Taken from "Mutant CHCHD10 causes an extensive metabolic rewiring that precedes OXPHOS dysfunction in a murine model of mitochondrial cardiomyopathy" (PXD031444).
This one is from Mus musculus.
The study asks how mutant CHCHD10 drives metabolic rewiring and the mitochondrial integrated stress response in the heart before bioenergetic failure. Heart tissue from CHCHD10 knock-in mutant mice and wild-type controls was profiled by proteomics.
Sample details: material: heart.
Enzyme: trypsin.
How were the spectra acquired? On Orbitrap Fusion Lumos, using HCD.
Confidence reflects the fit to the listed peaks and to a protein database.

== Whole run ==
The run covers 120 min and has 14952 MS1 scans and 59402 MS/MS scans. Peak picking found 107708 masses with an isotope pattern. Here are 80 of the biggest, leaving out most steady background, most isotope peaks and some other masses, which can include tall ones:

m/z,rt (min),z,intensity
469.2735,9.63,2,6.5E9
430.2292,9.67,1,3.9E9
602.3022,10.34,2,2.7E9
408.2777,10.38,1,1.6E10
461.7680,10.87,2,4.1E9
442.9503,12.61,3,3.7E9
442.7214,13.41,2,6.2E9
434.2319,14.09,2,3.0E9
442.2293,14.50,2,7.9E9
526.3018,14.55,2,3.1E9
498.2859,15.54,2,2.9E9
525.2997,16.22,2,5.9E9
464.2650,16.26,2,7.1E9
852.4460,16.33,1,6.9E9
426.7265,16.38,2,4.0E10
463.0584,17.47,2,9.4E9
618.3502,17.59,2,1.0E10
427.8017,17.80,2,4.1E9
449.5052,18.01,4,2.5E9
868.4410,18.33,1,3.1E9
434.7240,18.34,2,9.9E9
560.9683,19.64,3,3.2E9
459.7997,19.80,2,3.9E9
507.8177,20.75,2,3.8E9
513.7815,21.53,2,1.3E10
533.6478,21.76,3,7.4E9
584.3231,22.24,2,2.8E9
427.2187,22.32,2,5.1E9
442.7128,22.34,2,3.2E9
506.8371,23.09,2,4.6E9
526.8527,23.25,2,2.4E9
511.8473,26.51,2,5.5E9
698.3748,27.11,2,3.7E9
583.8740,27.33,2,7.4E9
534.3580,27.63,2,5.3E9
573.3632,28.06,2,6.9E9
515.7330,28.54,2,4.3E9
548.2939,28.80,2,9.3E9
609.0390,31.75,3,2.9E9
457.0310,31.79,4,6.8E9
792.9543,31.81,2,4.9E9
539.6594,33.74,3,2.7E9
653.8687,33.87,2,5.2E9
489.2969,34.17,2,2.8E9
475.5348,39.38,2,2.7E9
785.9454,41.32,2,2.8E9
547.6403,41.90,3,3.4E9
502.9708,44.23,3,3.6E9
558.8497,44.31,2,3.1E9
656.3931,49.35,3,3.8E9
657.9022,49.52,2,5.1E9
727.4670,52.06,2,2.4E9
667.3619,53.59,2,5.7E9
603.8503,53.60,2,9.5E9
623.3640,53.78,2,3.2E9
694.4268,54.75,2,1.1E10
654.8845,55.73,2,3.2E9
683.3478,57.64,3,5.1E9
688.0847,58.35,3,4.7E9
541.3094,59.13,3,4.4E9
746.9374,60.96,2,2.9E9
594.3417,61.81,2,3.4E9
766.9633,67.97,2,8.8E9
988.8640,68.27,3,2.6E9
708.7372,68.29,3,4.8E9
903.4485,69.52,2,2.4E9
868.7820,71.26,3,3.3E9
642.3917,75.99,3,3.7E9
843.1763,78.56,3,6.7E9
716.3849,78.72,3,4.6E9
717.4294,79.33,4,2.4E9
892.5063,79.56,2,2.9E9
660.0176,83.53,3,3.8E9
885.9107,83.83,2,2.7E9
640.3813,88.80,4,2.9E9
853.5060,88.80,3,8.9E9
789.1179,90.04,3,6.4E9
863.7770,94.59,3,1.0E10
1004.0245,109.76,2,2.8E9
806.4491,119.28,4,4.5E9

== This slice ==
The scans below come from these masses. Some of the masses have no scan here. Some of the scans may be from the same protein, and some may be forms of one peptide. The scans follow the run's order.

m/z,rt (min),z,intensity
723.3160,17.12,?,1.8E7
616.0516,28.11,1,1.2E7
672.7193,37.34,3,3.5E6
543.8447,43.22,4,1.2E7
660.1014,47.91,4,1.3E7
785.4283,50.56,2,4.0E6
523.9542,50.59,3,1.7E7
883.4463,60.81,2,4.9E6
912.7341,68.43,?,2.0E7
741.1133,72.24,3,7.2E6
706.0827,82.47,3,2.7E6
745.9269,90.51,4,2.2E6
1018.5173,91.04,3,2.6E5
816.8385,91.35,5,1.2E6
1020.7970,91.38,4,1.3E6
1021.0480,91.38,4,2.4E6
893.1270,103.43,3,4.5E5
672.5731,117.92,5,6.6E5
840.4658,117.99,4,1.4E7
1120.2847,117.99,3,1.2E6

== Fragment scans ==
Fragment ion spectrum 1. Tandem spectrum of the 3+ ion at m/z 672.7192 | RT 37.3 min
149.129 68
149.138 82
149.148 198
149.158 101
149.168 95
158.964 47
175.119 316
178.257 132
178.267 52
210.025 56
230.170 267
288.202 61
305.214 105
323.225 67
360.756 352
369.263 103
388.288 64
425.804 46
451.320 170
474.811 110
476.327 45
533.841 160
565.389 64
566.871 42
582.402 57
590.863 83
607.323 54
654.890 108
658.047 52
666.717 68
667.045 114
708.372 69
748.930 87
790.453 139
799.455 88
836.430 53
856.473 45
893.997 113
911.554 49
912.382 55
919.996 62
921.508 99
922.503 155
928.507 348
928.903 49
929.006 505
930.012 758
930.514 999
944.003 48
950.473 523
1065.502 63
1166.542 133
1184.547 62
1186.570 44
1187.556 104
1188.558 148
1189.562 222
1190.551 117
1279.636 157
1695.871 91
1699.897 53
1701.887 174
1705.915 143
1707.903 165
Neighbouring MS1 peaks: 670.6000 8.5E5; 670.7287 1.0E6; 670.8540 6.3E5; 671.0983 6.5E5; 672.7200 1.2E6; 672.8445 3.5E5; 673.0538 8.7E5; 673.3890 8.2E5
Identified fragments:
mz,ion
175.12,y1
288.20,y2
607.32,y5
708.37,y6
836.43,y7
950.47,y8
1065.50,y9
1166.54,y10
1279.64,y11
369.26,b1^2
425.80,b2^2
476.33,b3^2
533.84,b4^2
590.86,b5^2
654.89,b6^2
748.93,b8^2
799.46,b9^2
921.51,b11^2
790.45,b9-H2O^2
856.47,b10-NH3^2
666.72,p-H2O^3
667.05,p-NH3^3
305.21,whole tag
Interpretation: [+304.2071]-K[+304.2071]LTDNQTSTMIR
Confidence in the match: near certain
From: Protein argonaute-2 (Ago2, Q8CJG0)

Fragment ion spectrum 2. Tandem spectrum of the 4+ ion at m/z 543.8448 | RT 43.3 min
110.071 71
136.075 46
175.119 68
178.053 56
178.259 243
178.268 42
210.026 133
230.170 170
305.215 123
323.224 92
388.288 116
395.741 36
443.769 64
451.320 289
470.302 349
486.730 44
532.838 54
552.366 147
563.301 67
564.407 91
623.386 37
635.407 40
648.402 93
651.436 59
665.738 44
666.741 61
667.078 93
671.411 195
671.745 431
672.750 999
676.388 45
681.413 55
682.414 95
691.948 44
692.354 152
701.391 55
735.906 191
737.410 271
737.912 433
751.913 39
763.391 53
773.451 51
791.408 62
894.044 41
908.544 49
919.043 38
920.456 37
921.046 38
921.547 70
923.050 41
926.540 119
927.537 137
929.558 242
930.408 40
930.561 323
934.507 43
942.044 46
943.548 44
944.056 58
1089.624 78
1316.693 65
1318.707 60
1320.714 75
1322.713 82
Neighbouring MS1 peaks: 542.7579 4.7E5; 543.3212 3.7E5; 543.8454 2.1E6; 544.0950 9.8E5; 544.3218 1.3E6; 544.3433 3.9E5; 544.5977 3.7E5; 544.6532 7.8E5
Identified fragments:
mz,ion
451.32,y1
552.37,y2
651.44,y3
635.41,y6^2
691.95,y7^2
395.74,b4^2
1089.62,b7
773.45,b4-NH3
443.77,b5-NH3^2
305.22,whole tag
Interpretation: [+304.2071]-VRTELADK[+304.2071]VTK[+304.2071]
Confidence in the match: very likely
From: Myosin-9 (Myh9, Q8VDD5)

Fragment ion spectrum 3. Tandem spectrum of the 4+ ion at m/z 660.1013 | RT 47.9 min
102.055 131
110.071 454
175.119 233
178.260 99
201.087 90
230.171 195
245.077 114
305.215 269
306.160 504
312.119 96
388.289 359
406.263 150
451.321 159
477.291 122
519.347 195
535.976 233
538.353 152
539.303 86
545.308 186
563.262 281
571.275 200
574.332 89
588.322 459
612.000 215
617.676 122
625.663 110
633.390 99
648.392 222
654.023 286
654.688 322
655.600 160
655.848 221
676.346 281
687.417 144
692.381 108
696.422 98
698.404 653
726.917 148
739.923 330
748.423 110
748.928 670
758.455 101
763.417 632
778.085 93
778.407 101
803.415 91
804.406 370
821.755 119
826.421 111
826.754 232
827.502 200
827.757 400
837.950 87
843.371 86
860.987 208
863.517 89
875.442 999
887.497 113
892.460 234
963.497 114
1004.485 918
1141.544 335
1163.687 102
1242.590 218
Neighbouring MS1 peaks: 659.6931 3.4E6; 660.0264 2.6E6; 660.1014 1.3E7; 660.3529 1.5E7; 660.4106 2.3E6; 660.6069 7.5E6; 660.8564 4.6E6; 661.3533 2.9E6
Identified fragments:
mz,ion
175.12,y1
306.16,y2
563.26,y4
676.35,y5
804.41,y6
875.44,y7
1004.49,y8
1141.54,y9
571.28,y9^2
1242.59,y10
837.95,y11^2
625.66,y13^3
406.26,b1
519.35,b2
648.39,b3
763.42,b4
892.46,b5
963.50,b6
698.40,b7^2
748.93,b8^2
545.31,b9^3
588.32,b10^3
612.00,b11^3
654.69,b12^3
692.38,b13^3
778.09,b15^3
821.76,b16^3
739.92,b8-H2O^2
655.60,p-H2O^4
655.85,p-NH3^4
201.09,internal-EA
245.08,internal-ED
633.39,internal-EAK[+304.2071]
102.06,Imm-E
110.07,Imm-H
305.22,whole tag
Interpretation: [+304.2071]-TLEDEAK[+304.2071]THEAQIQEMR
Confidence in the match: near certain
From: Myosin-9 (Myh9, Q8VDD5)

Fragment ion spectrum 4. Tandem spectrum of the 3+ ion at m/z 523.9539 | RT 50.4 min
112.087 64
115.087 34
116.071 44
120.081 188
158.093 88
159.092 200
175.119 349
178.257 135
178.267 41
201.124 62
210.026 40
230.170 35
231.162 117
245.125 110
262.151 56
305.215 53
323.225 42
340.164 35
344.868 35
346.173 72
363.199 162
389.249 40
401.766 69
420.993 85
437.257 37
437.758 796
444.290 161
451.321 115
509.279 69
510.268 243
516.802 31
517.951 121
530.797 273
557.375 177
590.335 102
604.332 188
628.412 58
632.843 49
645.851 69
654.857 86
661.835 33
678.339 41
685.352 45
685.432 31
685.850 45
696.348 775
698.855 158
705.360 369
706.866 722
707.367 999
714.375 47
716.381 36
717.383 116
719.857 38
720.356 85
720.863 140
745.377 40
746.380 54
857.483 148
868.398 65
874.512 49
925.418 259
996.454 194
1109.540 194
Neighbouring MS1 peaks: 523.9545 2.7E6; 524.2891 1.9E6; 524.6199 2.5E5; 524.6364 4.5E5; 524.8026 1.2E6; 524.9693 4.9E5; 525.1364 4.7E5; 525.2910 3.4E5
Identified fragments:
mz,ion
175.12,y1
262.15,y2
363.20,y3
510.27,y4
696.35,y5
868.40,y7
925.42,y8
996.45,y9
1109.54,y10
231.16,b1^2
323.23,b3^2
874.51,b6
437.76,b6^2
530.80,b7^2
604.33,b8^2
654.86,b9^2
158.09,y1-NH3
245.13,y2-NH3
346.17,y3-NH3
678.34,y5-H2O
340.16,y5-NH3^2
557.38,b2-NH3
628.41,b3-NH3
685.43,b4-NH3
857.48,b6-NH3
645.85,b9-H2O^2
517.95,p-H2O^3
112.09,Imm-R-NH3
120.08,Imm-F
159.09,Imm-W
305.22,whole tag
Interpretation: [+304.2071]-RLAGGDWFTSR
Confidence in the match: near certain
From: Serine/threonine-protein phosphatase 2A 65 kDa regulatory subunit A alpha isoform (Ppp2r1a, Q76MZ3)

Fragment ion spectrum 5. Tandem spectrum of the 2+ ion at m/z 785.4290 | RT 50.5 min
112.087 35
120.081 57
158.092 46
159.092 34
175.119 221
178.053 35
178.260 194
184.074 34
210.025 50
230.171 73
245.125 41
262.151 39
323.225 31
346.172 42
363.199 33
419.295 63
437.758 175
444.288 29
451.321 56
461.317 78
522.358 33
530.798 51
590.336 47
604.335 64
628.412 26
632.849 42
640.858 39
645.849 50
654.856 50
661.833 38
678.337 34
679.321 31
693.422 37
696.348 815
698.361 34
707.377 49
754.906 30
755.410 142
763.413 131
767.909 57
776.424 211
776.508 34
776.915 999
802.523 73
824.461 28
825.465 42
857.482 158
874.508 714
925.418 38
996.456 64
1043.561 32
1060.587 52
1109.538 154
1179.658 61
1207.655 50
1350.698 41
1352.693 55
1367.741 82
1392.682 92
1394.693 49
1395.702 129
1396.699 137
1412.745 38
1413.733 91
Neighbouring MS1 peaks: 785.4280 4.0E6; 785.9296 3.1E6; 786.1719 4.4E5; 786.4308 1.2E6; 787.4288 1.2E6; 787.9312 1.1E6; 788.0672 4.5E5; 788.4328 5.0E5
Same neutral mass as scan 4, in a different charge state and at about the same time. Shared peaks include scan 4's b9^2, y1, y2, y3, y5, y8, y9 and y10.
Identified fragments:
mz,ion
175.12,y1
262.15,y2
363.20,y3
696.35,y5
925.42,y8
996.46,y9
1109.54,y10
461.32,b1
874.51,b6
437.76,b6^2
1060.59,b7
530.80,b7^2
1207.66,b8
604.34,b8^2
654.86,b9^2
158.09,y1-NH3
245.13,y2-NH3
346.17,y3-NH3
678.34,y5-H2O
679.32,y5-NH3
628.41,b3-NH3
857.48,b6-NH3
1043.56,b7-NH3
645.85,b9-H2O^2
1179.66,a8
776.42,p-H2O^2
776.92,p-NH3^2
112.09,Imm-R-NH3
120.08,Imm-F
159.09,Imm-W
Interpretation: [+304.2071]-RLAGGDWFTSR
Confidence in the match: near certain
From: Serine/threonine-protein phosphatase 2A 65 kDa regulatory subunit A alpha isoform (Ppp2r1a, Q76MZ3)

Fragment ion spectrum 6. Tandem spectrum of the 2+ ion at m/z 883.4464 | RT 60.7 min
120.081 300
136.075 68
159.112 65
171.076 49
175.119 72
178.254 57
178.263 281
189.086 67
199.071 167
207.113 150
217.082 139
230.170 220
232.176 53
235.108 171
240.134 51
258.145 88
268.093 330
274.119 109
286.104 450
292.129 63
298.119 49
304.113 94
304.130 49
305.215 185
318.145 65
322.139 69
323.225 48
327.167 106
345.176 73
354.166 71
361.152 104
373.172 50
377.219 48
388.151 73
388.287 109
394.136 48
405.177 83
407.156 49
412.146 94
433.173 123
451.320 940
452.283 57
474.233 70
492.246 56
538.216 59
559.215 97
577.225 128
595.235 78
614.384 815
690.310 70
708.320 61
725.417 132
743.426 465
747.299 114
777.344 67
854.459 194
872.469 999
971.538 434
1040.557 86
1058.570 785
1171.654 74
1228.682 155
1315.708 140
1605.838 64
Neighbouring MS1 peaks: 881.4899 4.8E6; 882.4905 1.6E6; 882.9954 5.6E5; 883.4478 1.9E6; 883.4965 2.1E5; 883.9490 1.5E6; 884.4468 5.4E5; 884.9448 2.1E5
Identified fragments:
mz,ion
451.32,y1
614.38,y2
743.43,y3
872.47,y4
971.54,y5
1058.57,y6
1171.65,y7
1228.68,y8
1315.71,y9
217.08,b2
304.11,b3
538.22,b5
595.24,b6
708.32,b7
725.42,y3-H2O
854.46,y4-H2O
1040.56,y6-H2O
199.07,b2-H2O
286.10,b3-H2O
433.17,b4-H2O
577.23,b6-H2O
690.31,b7-H2O
777.34,b8-H2O
189.09,a2
207.11,internal-SF-CO
235.11,internal-SF
240.13,internal-SGL-H2O
258.15,internal-SGL
274.12,internal-FSG-H2O
292.13,internal-FSG
304.13,internal-SFS-H2O
322.14,internal-SFS
345.18,internal-SGLS
120.08,Imm-F
136.08,Imm-Y
305.22,whole tag
Interpretation: DTSFSGLSVEEYK[+304.2071]
Confidence in the match: near certain
From: Ubiquinol-cytochrome c reductase complex assembly factor 2 (Uqcc2, Q9CQY6)

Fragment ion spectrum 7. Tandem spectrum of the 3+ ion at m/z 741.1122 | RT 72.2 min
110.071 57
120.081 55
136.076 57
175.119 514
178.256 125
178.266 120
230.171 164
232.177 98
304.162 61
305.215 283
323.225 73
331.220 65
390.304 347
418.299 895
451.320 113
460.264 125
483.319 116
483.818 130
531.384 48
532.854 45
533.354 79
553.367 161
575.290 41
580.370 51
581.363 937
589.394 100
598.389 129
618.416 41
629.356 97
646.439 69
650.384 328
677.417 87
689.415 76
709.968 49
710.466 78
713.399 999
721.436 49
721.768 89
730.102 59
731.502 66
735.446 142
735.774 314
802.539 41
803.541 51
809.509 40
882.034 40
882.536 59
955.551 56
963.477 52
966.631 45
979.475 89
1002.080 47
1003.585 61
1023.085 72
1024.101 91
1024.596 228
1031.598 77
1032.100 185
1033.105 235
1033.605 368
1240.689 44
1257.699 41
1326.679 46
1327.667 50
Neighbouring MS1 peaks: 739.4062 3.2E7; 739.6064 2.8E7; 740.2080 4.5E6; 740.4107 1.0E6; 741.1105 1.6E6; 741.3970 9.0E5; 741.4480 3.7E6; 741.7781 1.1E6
Identified fragments:
mz,ion
175.12,y1
331.22,y2
460.26,y3
575.29,y4
418.30,b1
483.32,b3^2
532.85,b4^2
589.39,b5^2
709.97,b7^2
1024.10,b12^2
390.30,a1
305.22,whole tag
483.82,b3^2 isotope
710.47,b7^2 isotope
Interpretation: [+304.2071]-LK[+304.2071]DVLLQVEDERR
Confidence in the match: near certain
From: Myosin-9 (Myh9, Q8VDD5)

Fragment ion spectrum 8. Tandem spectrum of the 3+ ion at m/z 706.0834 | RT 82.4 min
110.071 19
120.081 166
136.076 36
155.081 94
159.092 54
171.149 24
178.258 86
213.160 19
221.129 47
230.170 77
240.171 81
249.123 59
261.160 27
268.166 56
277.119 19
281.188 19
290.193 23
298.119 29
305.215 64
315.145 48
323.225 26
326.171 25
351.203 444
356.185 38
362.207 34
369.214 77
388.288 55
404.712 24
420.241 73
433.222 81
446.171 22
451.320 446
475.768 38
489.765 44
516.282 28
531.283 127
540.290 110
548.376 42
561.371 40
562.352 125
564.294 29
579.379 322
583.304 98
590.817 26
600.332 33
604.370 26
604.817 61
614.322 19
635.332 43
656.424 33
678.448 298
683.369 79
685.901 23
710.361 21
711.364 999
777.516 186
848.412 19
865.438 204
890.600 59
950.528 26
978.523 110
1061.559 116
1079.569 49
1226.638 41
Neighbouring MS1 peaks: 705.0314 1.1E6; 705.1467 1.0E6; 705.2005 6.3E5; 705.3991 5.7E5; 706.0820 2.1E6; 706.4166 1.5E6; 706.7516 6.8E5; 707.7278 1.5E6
Identified fragments:
mz,ion
451.32,y1
579.38,y2
290.19,y2^2
678.45,y3
777.52,y4
890.60,y5
420.24,b1
583.30,b2
711.36,b3
865.44,b5
978.52,b6
1079.57,b7
1226.64,b8
561.37,y2-H2O
562.35,y2-NH3
848.41,b5-NH3
1061.56,b7-H2O
683.37,a3
950.53,a6
155.08,internal-PG
213.16,internal-IV
221.13,internal-TF-CO
249.12,internal-TF
261.16,internal-FI
268.17,internal-PGI
362.21,internal-ITF
369.21,internal-PGIT
516.28,internal-PGITF
120.08,Imm-F
136.08,Imm-Y
305.22,whole tag
Interpretation: [+304.2071]-DYQPGITFIVVQK[+304.2071]
Confidence in the match: near certain
From: Protein argonaute-2 (Ago2, Q8CJG0)

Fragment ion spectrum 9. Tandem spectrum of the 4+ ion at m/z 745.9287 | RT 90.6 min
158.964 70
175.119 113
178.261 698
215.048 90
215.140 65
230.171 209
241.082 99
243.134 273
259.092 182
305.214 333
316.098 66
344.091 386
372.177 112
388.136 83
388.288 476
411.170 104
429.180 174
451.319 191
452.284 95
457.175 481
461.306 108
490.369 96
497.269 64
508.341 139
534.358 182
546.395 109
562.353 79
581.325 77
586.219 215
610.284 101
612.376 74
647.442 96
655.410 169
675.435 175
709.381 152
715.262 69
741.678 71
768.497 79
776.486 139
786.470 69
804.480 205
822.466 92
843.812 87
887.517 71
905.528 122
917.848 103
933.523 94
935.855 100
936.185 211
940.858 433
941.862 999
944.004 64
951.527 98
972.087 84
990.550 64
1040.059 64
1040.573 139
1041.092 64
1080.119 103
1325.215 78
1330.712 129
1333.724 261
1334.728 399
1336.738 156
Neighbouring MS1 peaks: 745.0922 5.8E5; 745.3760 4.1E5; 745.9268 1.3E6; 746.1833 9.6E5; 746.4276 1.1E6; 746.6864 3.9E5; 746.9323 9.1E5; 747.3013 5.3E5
Identified fragments:
mz,ion
175.12,y1
612.38,y7^2
972.09,y11^2
1080.12,y13^2
843.81,y16^3
452.28,b1
581.33,b2
709.38,b3
822.47,b4
944.00,b11^2
741.68,p-NH3^4
305.21,whole tag
Interpretation: [+304.2071]-FEQLSESAK[+304.2071]EELINFK[+304.2071]R
Confidence in the match: very likely
From: Sorting nexin-5 (Snx5, Q9D8U8)

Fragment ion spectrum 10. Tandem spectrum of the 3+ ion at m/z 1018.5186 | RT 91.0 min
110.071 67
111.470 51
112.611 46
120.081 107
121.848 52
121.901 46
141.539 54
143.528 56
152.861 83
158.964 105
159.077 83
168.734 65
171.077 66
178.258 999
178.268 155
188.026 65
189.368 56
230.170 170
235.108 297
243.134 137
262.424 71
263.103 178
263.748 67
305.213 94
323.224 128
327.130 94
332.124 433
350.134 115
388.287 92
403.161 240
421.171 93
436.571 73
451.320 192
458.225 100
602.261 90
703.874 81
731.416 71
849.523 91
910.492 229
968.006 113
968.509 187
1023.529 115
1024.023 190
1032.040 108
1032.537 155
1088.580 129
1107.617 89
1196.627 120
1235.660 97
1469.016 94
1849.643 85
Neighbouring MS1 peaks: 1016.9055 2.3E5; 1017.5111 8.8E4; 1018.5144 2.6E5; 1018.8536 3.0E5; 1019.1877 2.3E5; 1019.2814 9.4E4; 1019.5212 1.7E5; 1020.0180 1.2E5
Identified fragments:
mz,ion
451.32,y1
849.52,y4
1107.62,y6
1235.66,y7
731.42,y9^2
910.49,y12^2
968.01,y13^2
1032.04,y14^2
1088.58,y15^2
263.10,b2
350.13,b3
421.17,b4
1023.53,y14-NH3^2
332.12,b3-H2O
403.16,b4-H2O
235.11,a2
458.23,internal-LESQ
120.08,Imm-F
305.21,whole tag
968.51,y13^2 isotope
1024.02,y14-NH3^2 isotope
1032.54,y14^2 isotope
Interpretation: DFSALESQLQDTQELLQEENRQK[+304.2071]
Confidence in the match: near certain
From: Myosin-9 (Myh9, Q8VDD5)

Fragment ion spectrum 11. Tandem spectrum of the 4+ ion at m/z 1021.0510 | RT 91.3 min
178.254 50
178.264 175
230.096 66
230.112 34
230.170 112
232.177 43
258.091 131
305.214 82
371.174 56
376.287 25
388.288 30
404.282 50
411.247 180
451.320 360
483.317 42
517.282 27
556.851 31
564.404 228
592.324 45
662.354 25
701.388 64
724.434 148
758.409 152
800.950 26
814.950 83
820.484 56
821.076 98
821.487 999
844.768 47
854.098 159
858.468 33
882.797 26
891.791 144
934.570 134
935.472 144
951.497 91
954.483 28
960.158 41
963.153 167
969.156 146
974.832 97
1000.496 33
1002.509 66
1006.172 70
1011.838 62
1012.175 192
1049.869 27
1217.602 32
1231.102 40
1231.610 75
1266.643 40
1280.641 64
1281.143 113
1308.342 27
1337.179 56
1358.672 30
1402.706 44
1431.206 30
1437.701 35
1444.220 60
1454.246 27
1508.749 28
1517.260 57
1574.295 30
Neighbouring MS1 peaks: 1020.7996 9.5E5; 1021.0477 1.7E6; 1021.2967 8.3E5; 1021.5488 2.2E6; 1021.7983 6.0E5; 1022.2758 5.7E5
Identified fragments:
mz,ion
451.32,y1
564.40,y2
724.43,y3
821.49,y4
411.25,y4^2
934.57,y5
404.28,b1
483.32,b3^2
556.85,b4^2
701.39,b6^2
758.41,b7^2
814.95,b8^2
858.47,b9^2
951.50,b11^2
1231.10,b15^2
821.08,b15^3
1280.64,b16^2
854.10,b16^3
1337.18,b17^2
891.79,b17^3
1402.71,b18^2
935.47,b18^3
969.16,b19^3
1517.26,b20^2
1011.84,b20^3
1444.22,b19-H2O^2
1508.75,b20-NH3^2
376.29,a1
230.10,internal-PC[+57.0215]-CO
230.11,internal-TQ
258.09,internal-PC[+57.0215]
371.17,internal-LPC[+57.0215]
305.21,whole tag
1012.18,b20^3 isotope
1231.61,b15^2 isotope
1281.14,b16^2 isotope
Interpretation: [+304.2071]-VK[+304.2071]EFC[+57.0215]ENLSADC[+57.0215]RENVIMTQILPC[+57.0215]IK[+304.2071] isolated at M+1
Confidence in the match: near certain
From: Serine/threonine-protein phosphatase 2A 65 kDa regulatory subunit A alpha isoform (Ppp2r1a, Q76MZ3)

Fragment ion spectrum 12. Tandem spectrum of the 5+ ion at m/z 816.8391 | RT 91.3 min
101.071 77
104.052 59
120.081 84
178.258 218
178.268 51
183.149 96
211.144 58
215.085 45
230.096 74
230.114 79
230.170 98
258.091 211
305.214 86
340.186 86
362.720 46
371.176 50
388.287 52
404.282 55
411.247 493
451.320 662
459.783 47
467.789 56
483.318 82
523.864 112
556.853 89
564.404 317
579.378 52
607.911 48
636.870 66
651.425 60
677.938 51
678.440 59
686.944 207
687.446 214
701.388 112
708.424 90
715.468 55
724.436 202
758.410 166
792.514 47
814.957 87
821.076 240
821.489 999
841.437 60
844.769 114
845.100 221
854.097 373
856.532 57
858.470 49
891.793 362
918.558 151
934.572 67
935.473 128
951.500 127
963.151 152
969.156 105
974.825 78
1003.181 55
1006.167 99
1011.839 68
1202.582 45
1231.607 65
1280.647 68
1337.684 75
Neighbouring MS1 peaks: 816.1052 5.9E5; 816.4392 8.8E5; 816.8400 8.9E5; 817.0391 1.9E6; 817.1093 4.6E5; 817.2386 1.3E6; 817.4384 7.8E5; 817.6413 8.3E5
Identified fragments:
mz,ion
451.32,y1
564.40,y2
724.44,y3
362.72,y3^2
821.49,y4
411.25,y4^2
934.57,y5
467.79,y5^2
404.28,b1
483.32,b3^2
556.85,b4^2
636.87,b5^2
701.39,b6^2
758.41,b7^2
814.96,b8^2
858.47,b9^2
951.50,b11^2
821.08,b15^3
1280.65,b16^2
854.10,b16^3
891.79,b17^3
935.47,b18^3
969.16,b19^3
1011.84,b20^3
183.15,internal-LP-CO
211.14,internal-LP
230.10,internal-PC[+57.0215]-CO
230.11,internal-TQ
258.09,internal-PC[+57.0215]
371.18,internal-LPC[+57.0215]
101.07,Imm-Q
104.05,Imm-M
120.08,Imm-F
305.21,whole tag
Interpretation: [+304.2071]-VK[+304.2071]EFC[+57.0215]ENLSADC[+57.0215]RENVIMTQILPC[+57.0215]IK[+304.2071]
Confidence in the match: near certain
From: Serine/threonine-protein phosphatase 2A 65 kDa regulatory subunit A alpha isoform (Ppp2r1a, Q76MZ3)

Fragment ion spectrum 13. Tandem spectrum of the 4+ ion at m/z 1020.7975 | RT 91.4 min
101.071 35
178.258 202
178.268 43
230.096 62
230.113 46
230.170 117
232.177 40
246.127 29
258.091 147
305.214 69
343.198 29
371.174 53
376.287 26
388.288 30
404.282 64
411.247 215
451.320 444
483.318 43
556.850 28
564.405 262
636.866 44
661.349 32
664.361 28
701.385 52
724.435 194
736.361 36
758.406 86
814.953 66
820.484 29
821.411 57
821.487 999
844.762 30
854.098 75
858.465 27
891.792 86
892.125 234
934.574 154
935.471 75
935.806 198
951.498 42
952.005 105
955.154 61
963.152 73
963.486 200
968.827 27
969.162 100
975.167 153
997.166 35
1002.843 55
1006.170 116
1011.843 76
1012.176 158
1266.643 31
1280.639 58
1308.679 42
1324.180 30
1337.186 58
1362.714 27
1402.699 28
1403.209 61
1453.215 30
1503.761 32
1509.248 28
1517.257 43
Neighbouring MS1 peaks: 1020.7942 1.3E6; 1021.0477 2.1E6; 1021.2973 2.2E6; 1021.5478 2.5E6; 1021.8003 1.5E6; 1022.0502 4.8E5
Same neutral mass as scan 12, in a different charge state and at about the same time. Shared peaks include scan 12's b19^3, b20^3, y1, y2, y3, y4, y4^2 and y5.
Identified fragments:
mz,ion
451.32,y1
564.41,y2
724.44,y3
821.49,y4
411.25,y4^2
934.57,y5
404.28,b1
483.32,b3^2
556.85,b4^2
636.87,b5^2
701.39,b6^2
758.41,b7^2
814.95,b8^2
858.47,b9^2
951.50,b11^2
1280.64,b16^2
854.10,b16^3
1337.19,b17^2
891.79,b17^3
1402.70,b18^2
935.47,b18^3
1453.22,b19^2
969.16,b19^3
1517.26,b20^2
1011.84,b20^3
376.29,a1
230.10,internal-PC[+57.0215]-CO
230.11,internal-TQ
258.09,internal-PC[+57.0215]
343.20,internal-TQI
371.17,internal-LPC[+57.0215]
101.07,Imm-Q
305.21,whole tag
892.13,b17^3 isotope
935.81,b18^3 isotope
1012.18,b20^3 isotope
1403.21,b18^2 isotope
Interpretation: [+304.2071]-VK[+304.2071]EFC[+57.0215]ENLSADC[+57.0215]RENVIMTQILPC[+57.0215]IK[+304.2071]
Confidence in the match: near certain
From: Serine/threonine-protein phosphatase 2A 65 kDa regulatory subunit A alpha isoform (Ppp2r1a, Q76MZ3)

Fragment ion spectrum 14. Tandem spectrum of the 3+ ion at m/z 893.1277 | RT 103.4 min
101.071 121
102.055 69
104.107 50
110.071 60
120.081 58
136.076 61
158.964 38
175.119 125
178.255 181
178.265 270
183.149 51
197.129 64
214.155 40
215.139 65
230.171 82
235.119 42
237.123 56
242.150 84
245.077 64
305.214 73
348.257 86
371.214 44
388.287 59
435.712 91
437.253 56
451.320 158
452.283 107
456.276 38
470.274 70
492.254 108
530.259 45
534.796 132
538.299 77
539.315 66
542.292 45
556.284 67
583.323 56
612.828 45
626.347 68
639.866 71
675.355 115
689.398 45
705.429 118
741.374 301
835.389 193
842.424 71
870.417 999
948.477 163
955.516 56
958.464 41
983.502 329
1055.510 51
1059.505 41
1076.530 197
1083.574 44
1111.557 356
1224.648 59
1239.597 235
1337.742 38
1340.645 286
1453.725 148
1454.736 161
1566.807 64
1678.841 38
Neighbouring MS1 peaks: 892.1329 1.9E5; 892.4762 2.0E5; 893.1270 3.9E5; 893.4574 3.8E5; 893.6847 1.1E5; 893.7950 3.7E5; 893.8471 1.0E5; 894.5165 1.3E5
Identified fragments:
mz,ion
175.12,y1
437.25,y3
538.30,y4
675.36,y5
835.39,y6
948.48,y7
1076.53,y8
1239.60,y9
1340.65,y10
1453.73,y11
1566.81,y12
452.28,b1
539.32,b2
626.35,b3
741.37,b4
870.42,b5
983.50,b6
1111.56,b7
1224.65,b8
1059.51,y8-NH3
530.26,y8-NH3^2
842.42,a5
197.13,internal-LT-H2O
214.16,internal-LQ-CO
215.14,internal-LT
242.15,internal-LQ
245.08,internal-DE
101.07,Imm-Q
102.06,Imm-E
110.07,Imm-H
120.08,Imm-F
136.08,Imm-Y
305.21,whole tag
1454.74,y11 isotope
Interpretation: [+304.2071]-FSSDELQILTYQLC[+57.0215]HTYVR
Confidence in the match: near certain
From: Protein argonaute-2 (Ago2, Q8CJG0)

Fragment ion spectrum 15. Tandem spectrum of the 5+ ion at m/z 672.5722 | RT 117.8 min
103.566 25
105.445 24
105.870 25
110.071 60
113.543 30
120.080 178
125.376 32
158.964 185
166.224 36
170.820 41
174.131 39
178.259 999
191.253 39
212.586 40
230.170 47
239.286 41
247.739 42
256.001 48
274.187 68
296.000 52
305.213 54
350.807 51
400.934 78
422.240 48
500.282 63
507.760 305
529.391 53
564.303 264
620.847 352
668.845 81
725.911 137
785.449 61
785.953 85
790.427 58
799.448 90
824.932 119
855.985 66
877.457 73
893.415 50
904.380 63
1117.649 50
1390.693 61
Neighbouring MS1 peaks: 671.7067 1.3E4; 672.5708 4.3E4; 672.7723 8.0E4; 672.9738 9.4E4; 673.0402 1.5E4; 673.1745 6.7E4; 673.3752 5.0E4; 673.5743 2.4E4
Identified fragments:
mz,ion
274.19,y2
500.28,y4
904.38,y7
668.85,y8^2
824.93,y11^2
877.46,b5
507.76,b6^2
564.30,b7^2
620.85,b8^2
725.91,b10^2
799.45,b11^2
855.99,b12^2
110.07,Imm-H
120.08,Imm-F
305.21,whole tag
Interpretation: [+304.2071]-DNTIEHLLPLFLAQLK[+304.2071]DEC[+57.0215]PEVR
Confidence in the match: near certain
From: Serine/threonine-protein phosphatase 2A 65 kDa regulatory subunit A alpha isoform (Ppp2r1a, Q76MZ3)

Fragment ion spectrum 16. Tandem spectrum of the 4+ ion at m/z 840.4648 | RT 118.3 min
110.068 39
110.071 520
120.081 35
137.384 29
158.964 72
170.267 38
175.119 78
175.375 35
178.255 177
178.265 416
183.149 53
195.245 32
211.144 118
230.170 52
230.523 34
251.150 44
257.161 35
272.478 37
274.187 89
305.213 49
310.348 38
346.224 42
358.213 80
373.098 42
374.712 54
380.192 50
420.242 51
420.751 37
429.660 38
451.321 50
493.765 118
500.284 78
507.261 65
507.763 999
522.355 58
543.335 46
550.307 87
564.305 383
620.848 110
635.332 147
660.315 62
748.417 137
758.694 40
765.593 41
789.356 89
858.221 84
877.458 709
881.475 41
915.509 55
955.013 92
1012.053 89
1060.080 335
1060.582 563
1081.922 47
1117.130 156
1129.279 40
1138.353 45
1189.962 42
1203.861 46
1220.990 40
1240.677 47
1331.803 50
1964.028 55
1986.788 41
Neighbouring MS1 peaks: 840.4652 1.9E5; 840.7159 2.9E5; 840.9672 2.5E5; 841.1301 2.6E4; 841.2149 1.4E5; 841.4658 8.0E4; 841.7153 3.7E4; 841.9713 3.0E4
The same neutral mass as scan 15, in a different charge state. Recurring here: scan 15's b5, b6^2, b7^2, b8^2, y2 and y4.
Identified fragments:
mz,ion
175.12,y1
274.19,y2
500.28,y4
660.32,y5
789.36,y6
881.48,y12^2
955.01,y13^2
1060.08,y15^2
420.24,b1
635.33,b3
748.42,b4
877.46,b5
507.76,b6^2
564.31,b7^2
1240.68,b8
620.85,b8^2
257.16,y2-NH3
183.15,internal-LP-CO
211.14,internal-LP
251.15,internal-HL
358.21,internal-PLF
380.19,internal-IEH
110.07,Imm-H
120.08,Imm-F
305.21,whole tag
1060.58,y15^2 isotope
Interpretation: [+304.2071]-DNTIEHLLPLFLAQLK[+304.2071]DEC[+57.0215]PEVR
Confidence in the match: near certain
From: Serine/threonine-protein phosphatase 2A 65 kDa regulatory subunit A alpha isoform (Ppp2r1a, Q76MZ3)

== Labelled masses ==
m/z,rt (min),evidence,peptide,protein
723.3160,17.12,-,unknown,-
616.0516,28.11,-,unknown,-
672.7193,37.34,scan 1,[+304.2071]-K[+304.2071]LTDNQTSTMIR,Ago2
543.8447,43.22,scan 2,[+304.2071]-VRTELADK[+304.2071]VTK[+304.2071],Myh9
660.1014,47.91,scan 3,[+304.2071]-TLEDEAK[+304.2071]THEAQIQEMR,Myh9
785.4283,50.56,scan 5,[+304.2071]-RLAGGDWFTSR,Ppp2r1a
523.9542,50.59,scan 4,[+304.2071]-RLAGGDWFTSR,Ppp2r1a
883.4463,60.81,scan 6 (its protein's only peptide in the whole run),DTSFSGLSVEEYK[+304.2071],Uqcc2 (rests on one peptide)
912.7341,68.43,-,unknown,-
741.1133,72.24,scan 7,[+304.2071]-LK[+304.2071]DVLLQVEDERR,Myh9
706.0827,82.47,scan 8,[+304.2071]-DYQPGITFIVVQK[+304.2071],Ago2
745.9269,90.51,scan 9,[+304.2071]-FEQLSESAK[+304.2071]EELINFK[+304.2071]R,Snx5
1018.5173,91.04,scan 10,DFSALESQLQDTQELLQEENRQK[+304.2071],Myh9
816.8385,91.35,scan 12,[+304.2071]-VK[+304.2071]EFC[+57.0215]ENLSADC[+57.0215]RENVIMTQILPC[+57.0215]IK[+304.2071],Ppp2r1a
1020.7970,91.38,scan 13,[+304.2071]-VK[+304.2071]EFC[+57.0215]ENLSADC[+57.0215]RENVIMTQILPC[+57.0215]IK[+304.2071],Ppp2r1a
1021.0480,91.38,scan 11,[+304.2071]-VK[+304.2071]EFC[+57.0215]ENLSADC[+57.0215]RENVIMTQILPC[+57.0215]IK[+304.2071] isolated at M+1,Ppp2r1a
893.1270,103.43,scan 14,[+304.2071]-FSSDELQILTYQLC[+57.0215]HTYVR,Ago2
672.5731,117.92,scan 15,[+304.2071]-DNTIEHLLPLFLAQLK[+304.2071]DEC[+57.0215]PEVR,Ppp2r1a
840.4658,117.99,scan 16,[+304.2071]-DNTIEHLLPLFLAQLK[+304.2071]DEC[+57.0215]PEVR,Ppp2r1a
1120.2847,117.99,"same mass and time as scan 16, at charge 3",[+304.2071]-DNTIEHLLPLFLAQLK[+304.2071]DEC[+57.0215]PEVR,Ppp2r1a

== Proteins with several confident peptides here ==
- Scans 1, 8 and 14: 3 peptides of Protein argonaute-2 (Ago2, Q8CJG0). These scans cover residues 356-367, 698-710 and 775-793 of its 860 residues.
- Scans 2, 3, 7 and 10: 4 peptides of Myosin-9 (Myh9, Q8VDD5). These scans cover residues 1175-1191, 1267-1277, 1302-1324 and 1844-1856 of its 1960 residues.
- Scans 4, 5, 11, 12, 13, 15 and 16: 3 peptides of Serine/threonine-protein phosphatase 2A 65 kDa regulatory subunit A alpha isoform (Ppp2r1a, Q76MZ3). These scans cover residues 134-144, 306-331 and 359-381 of its 589 residues.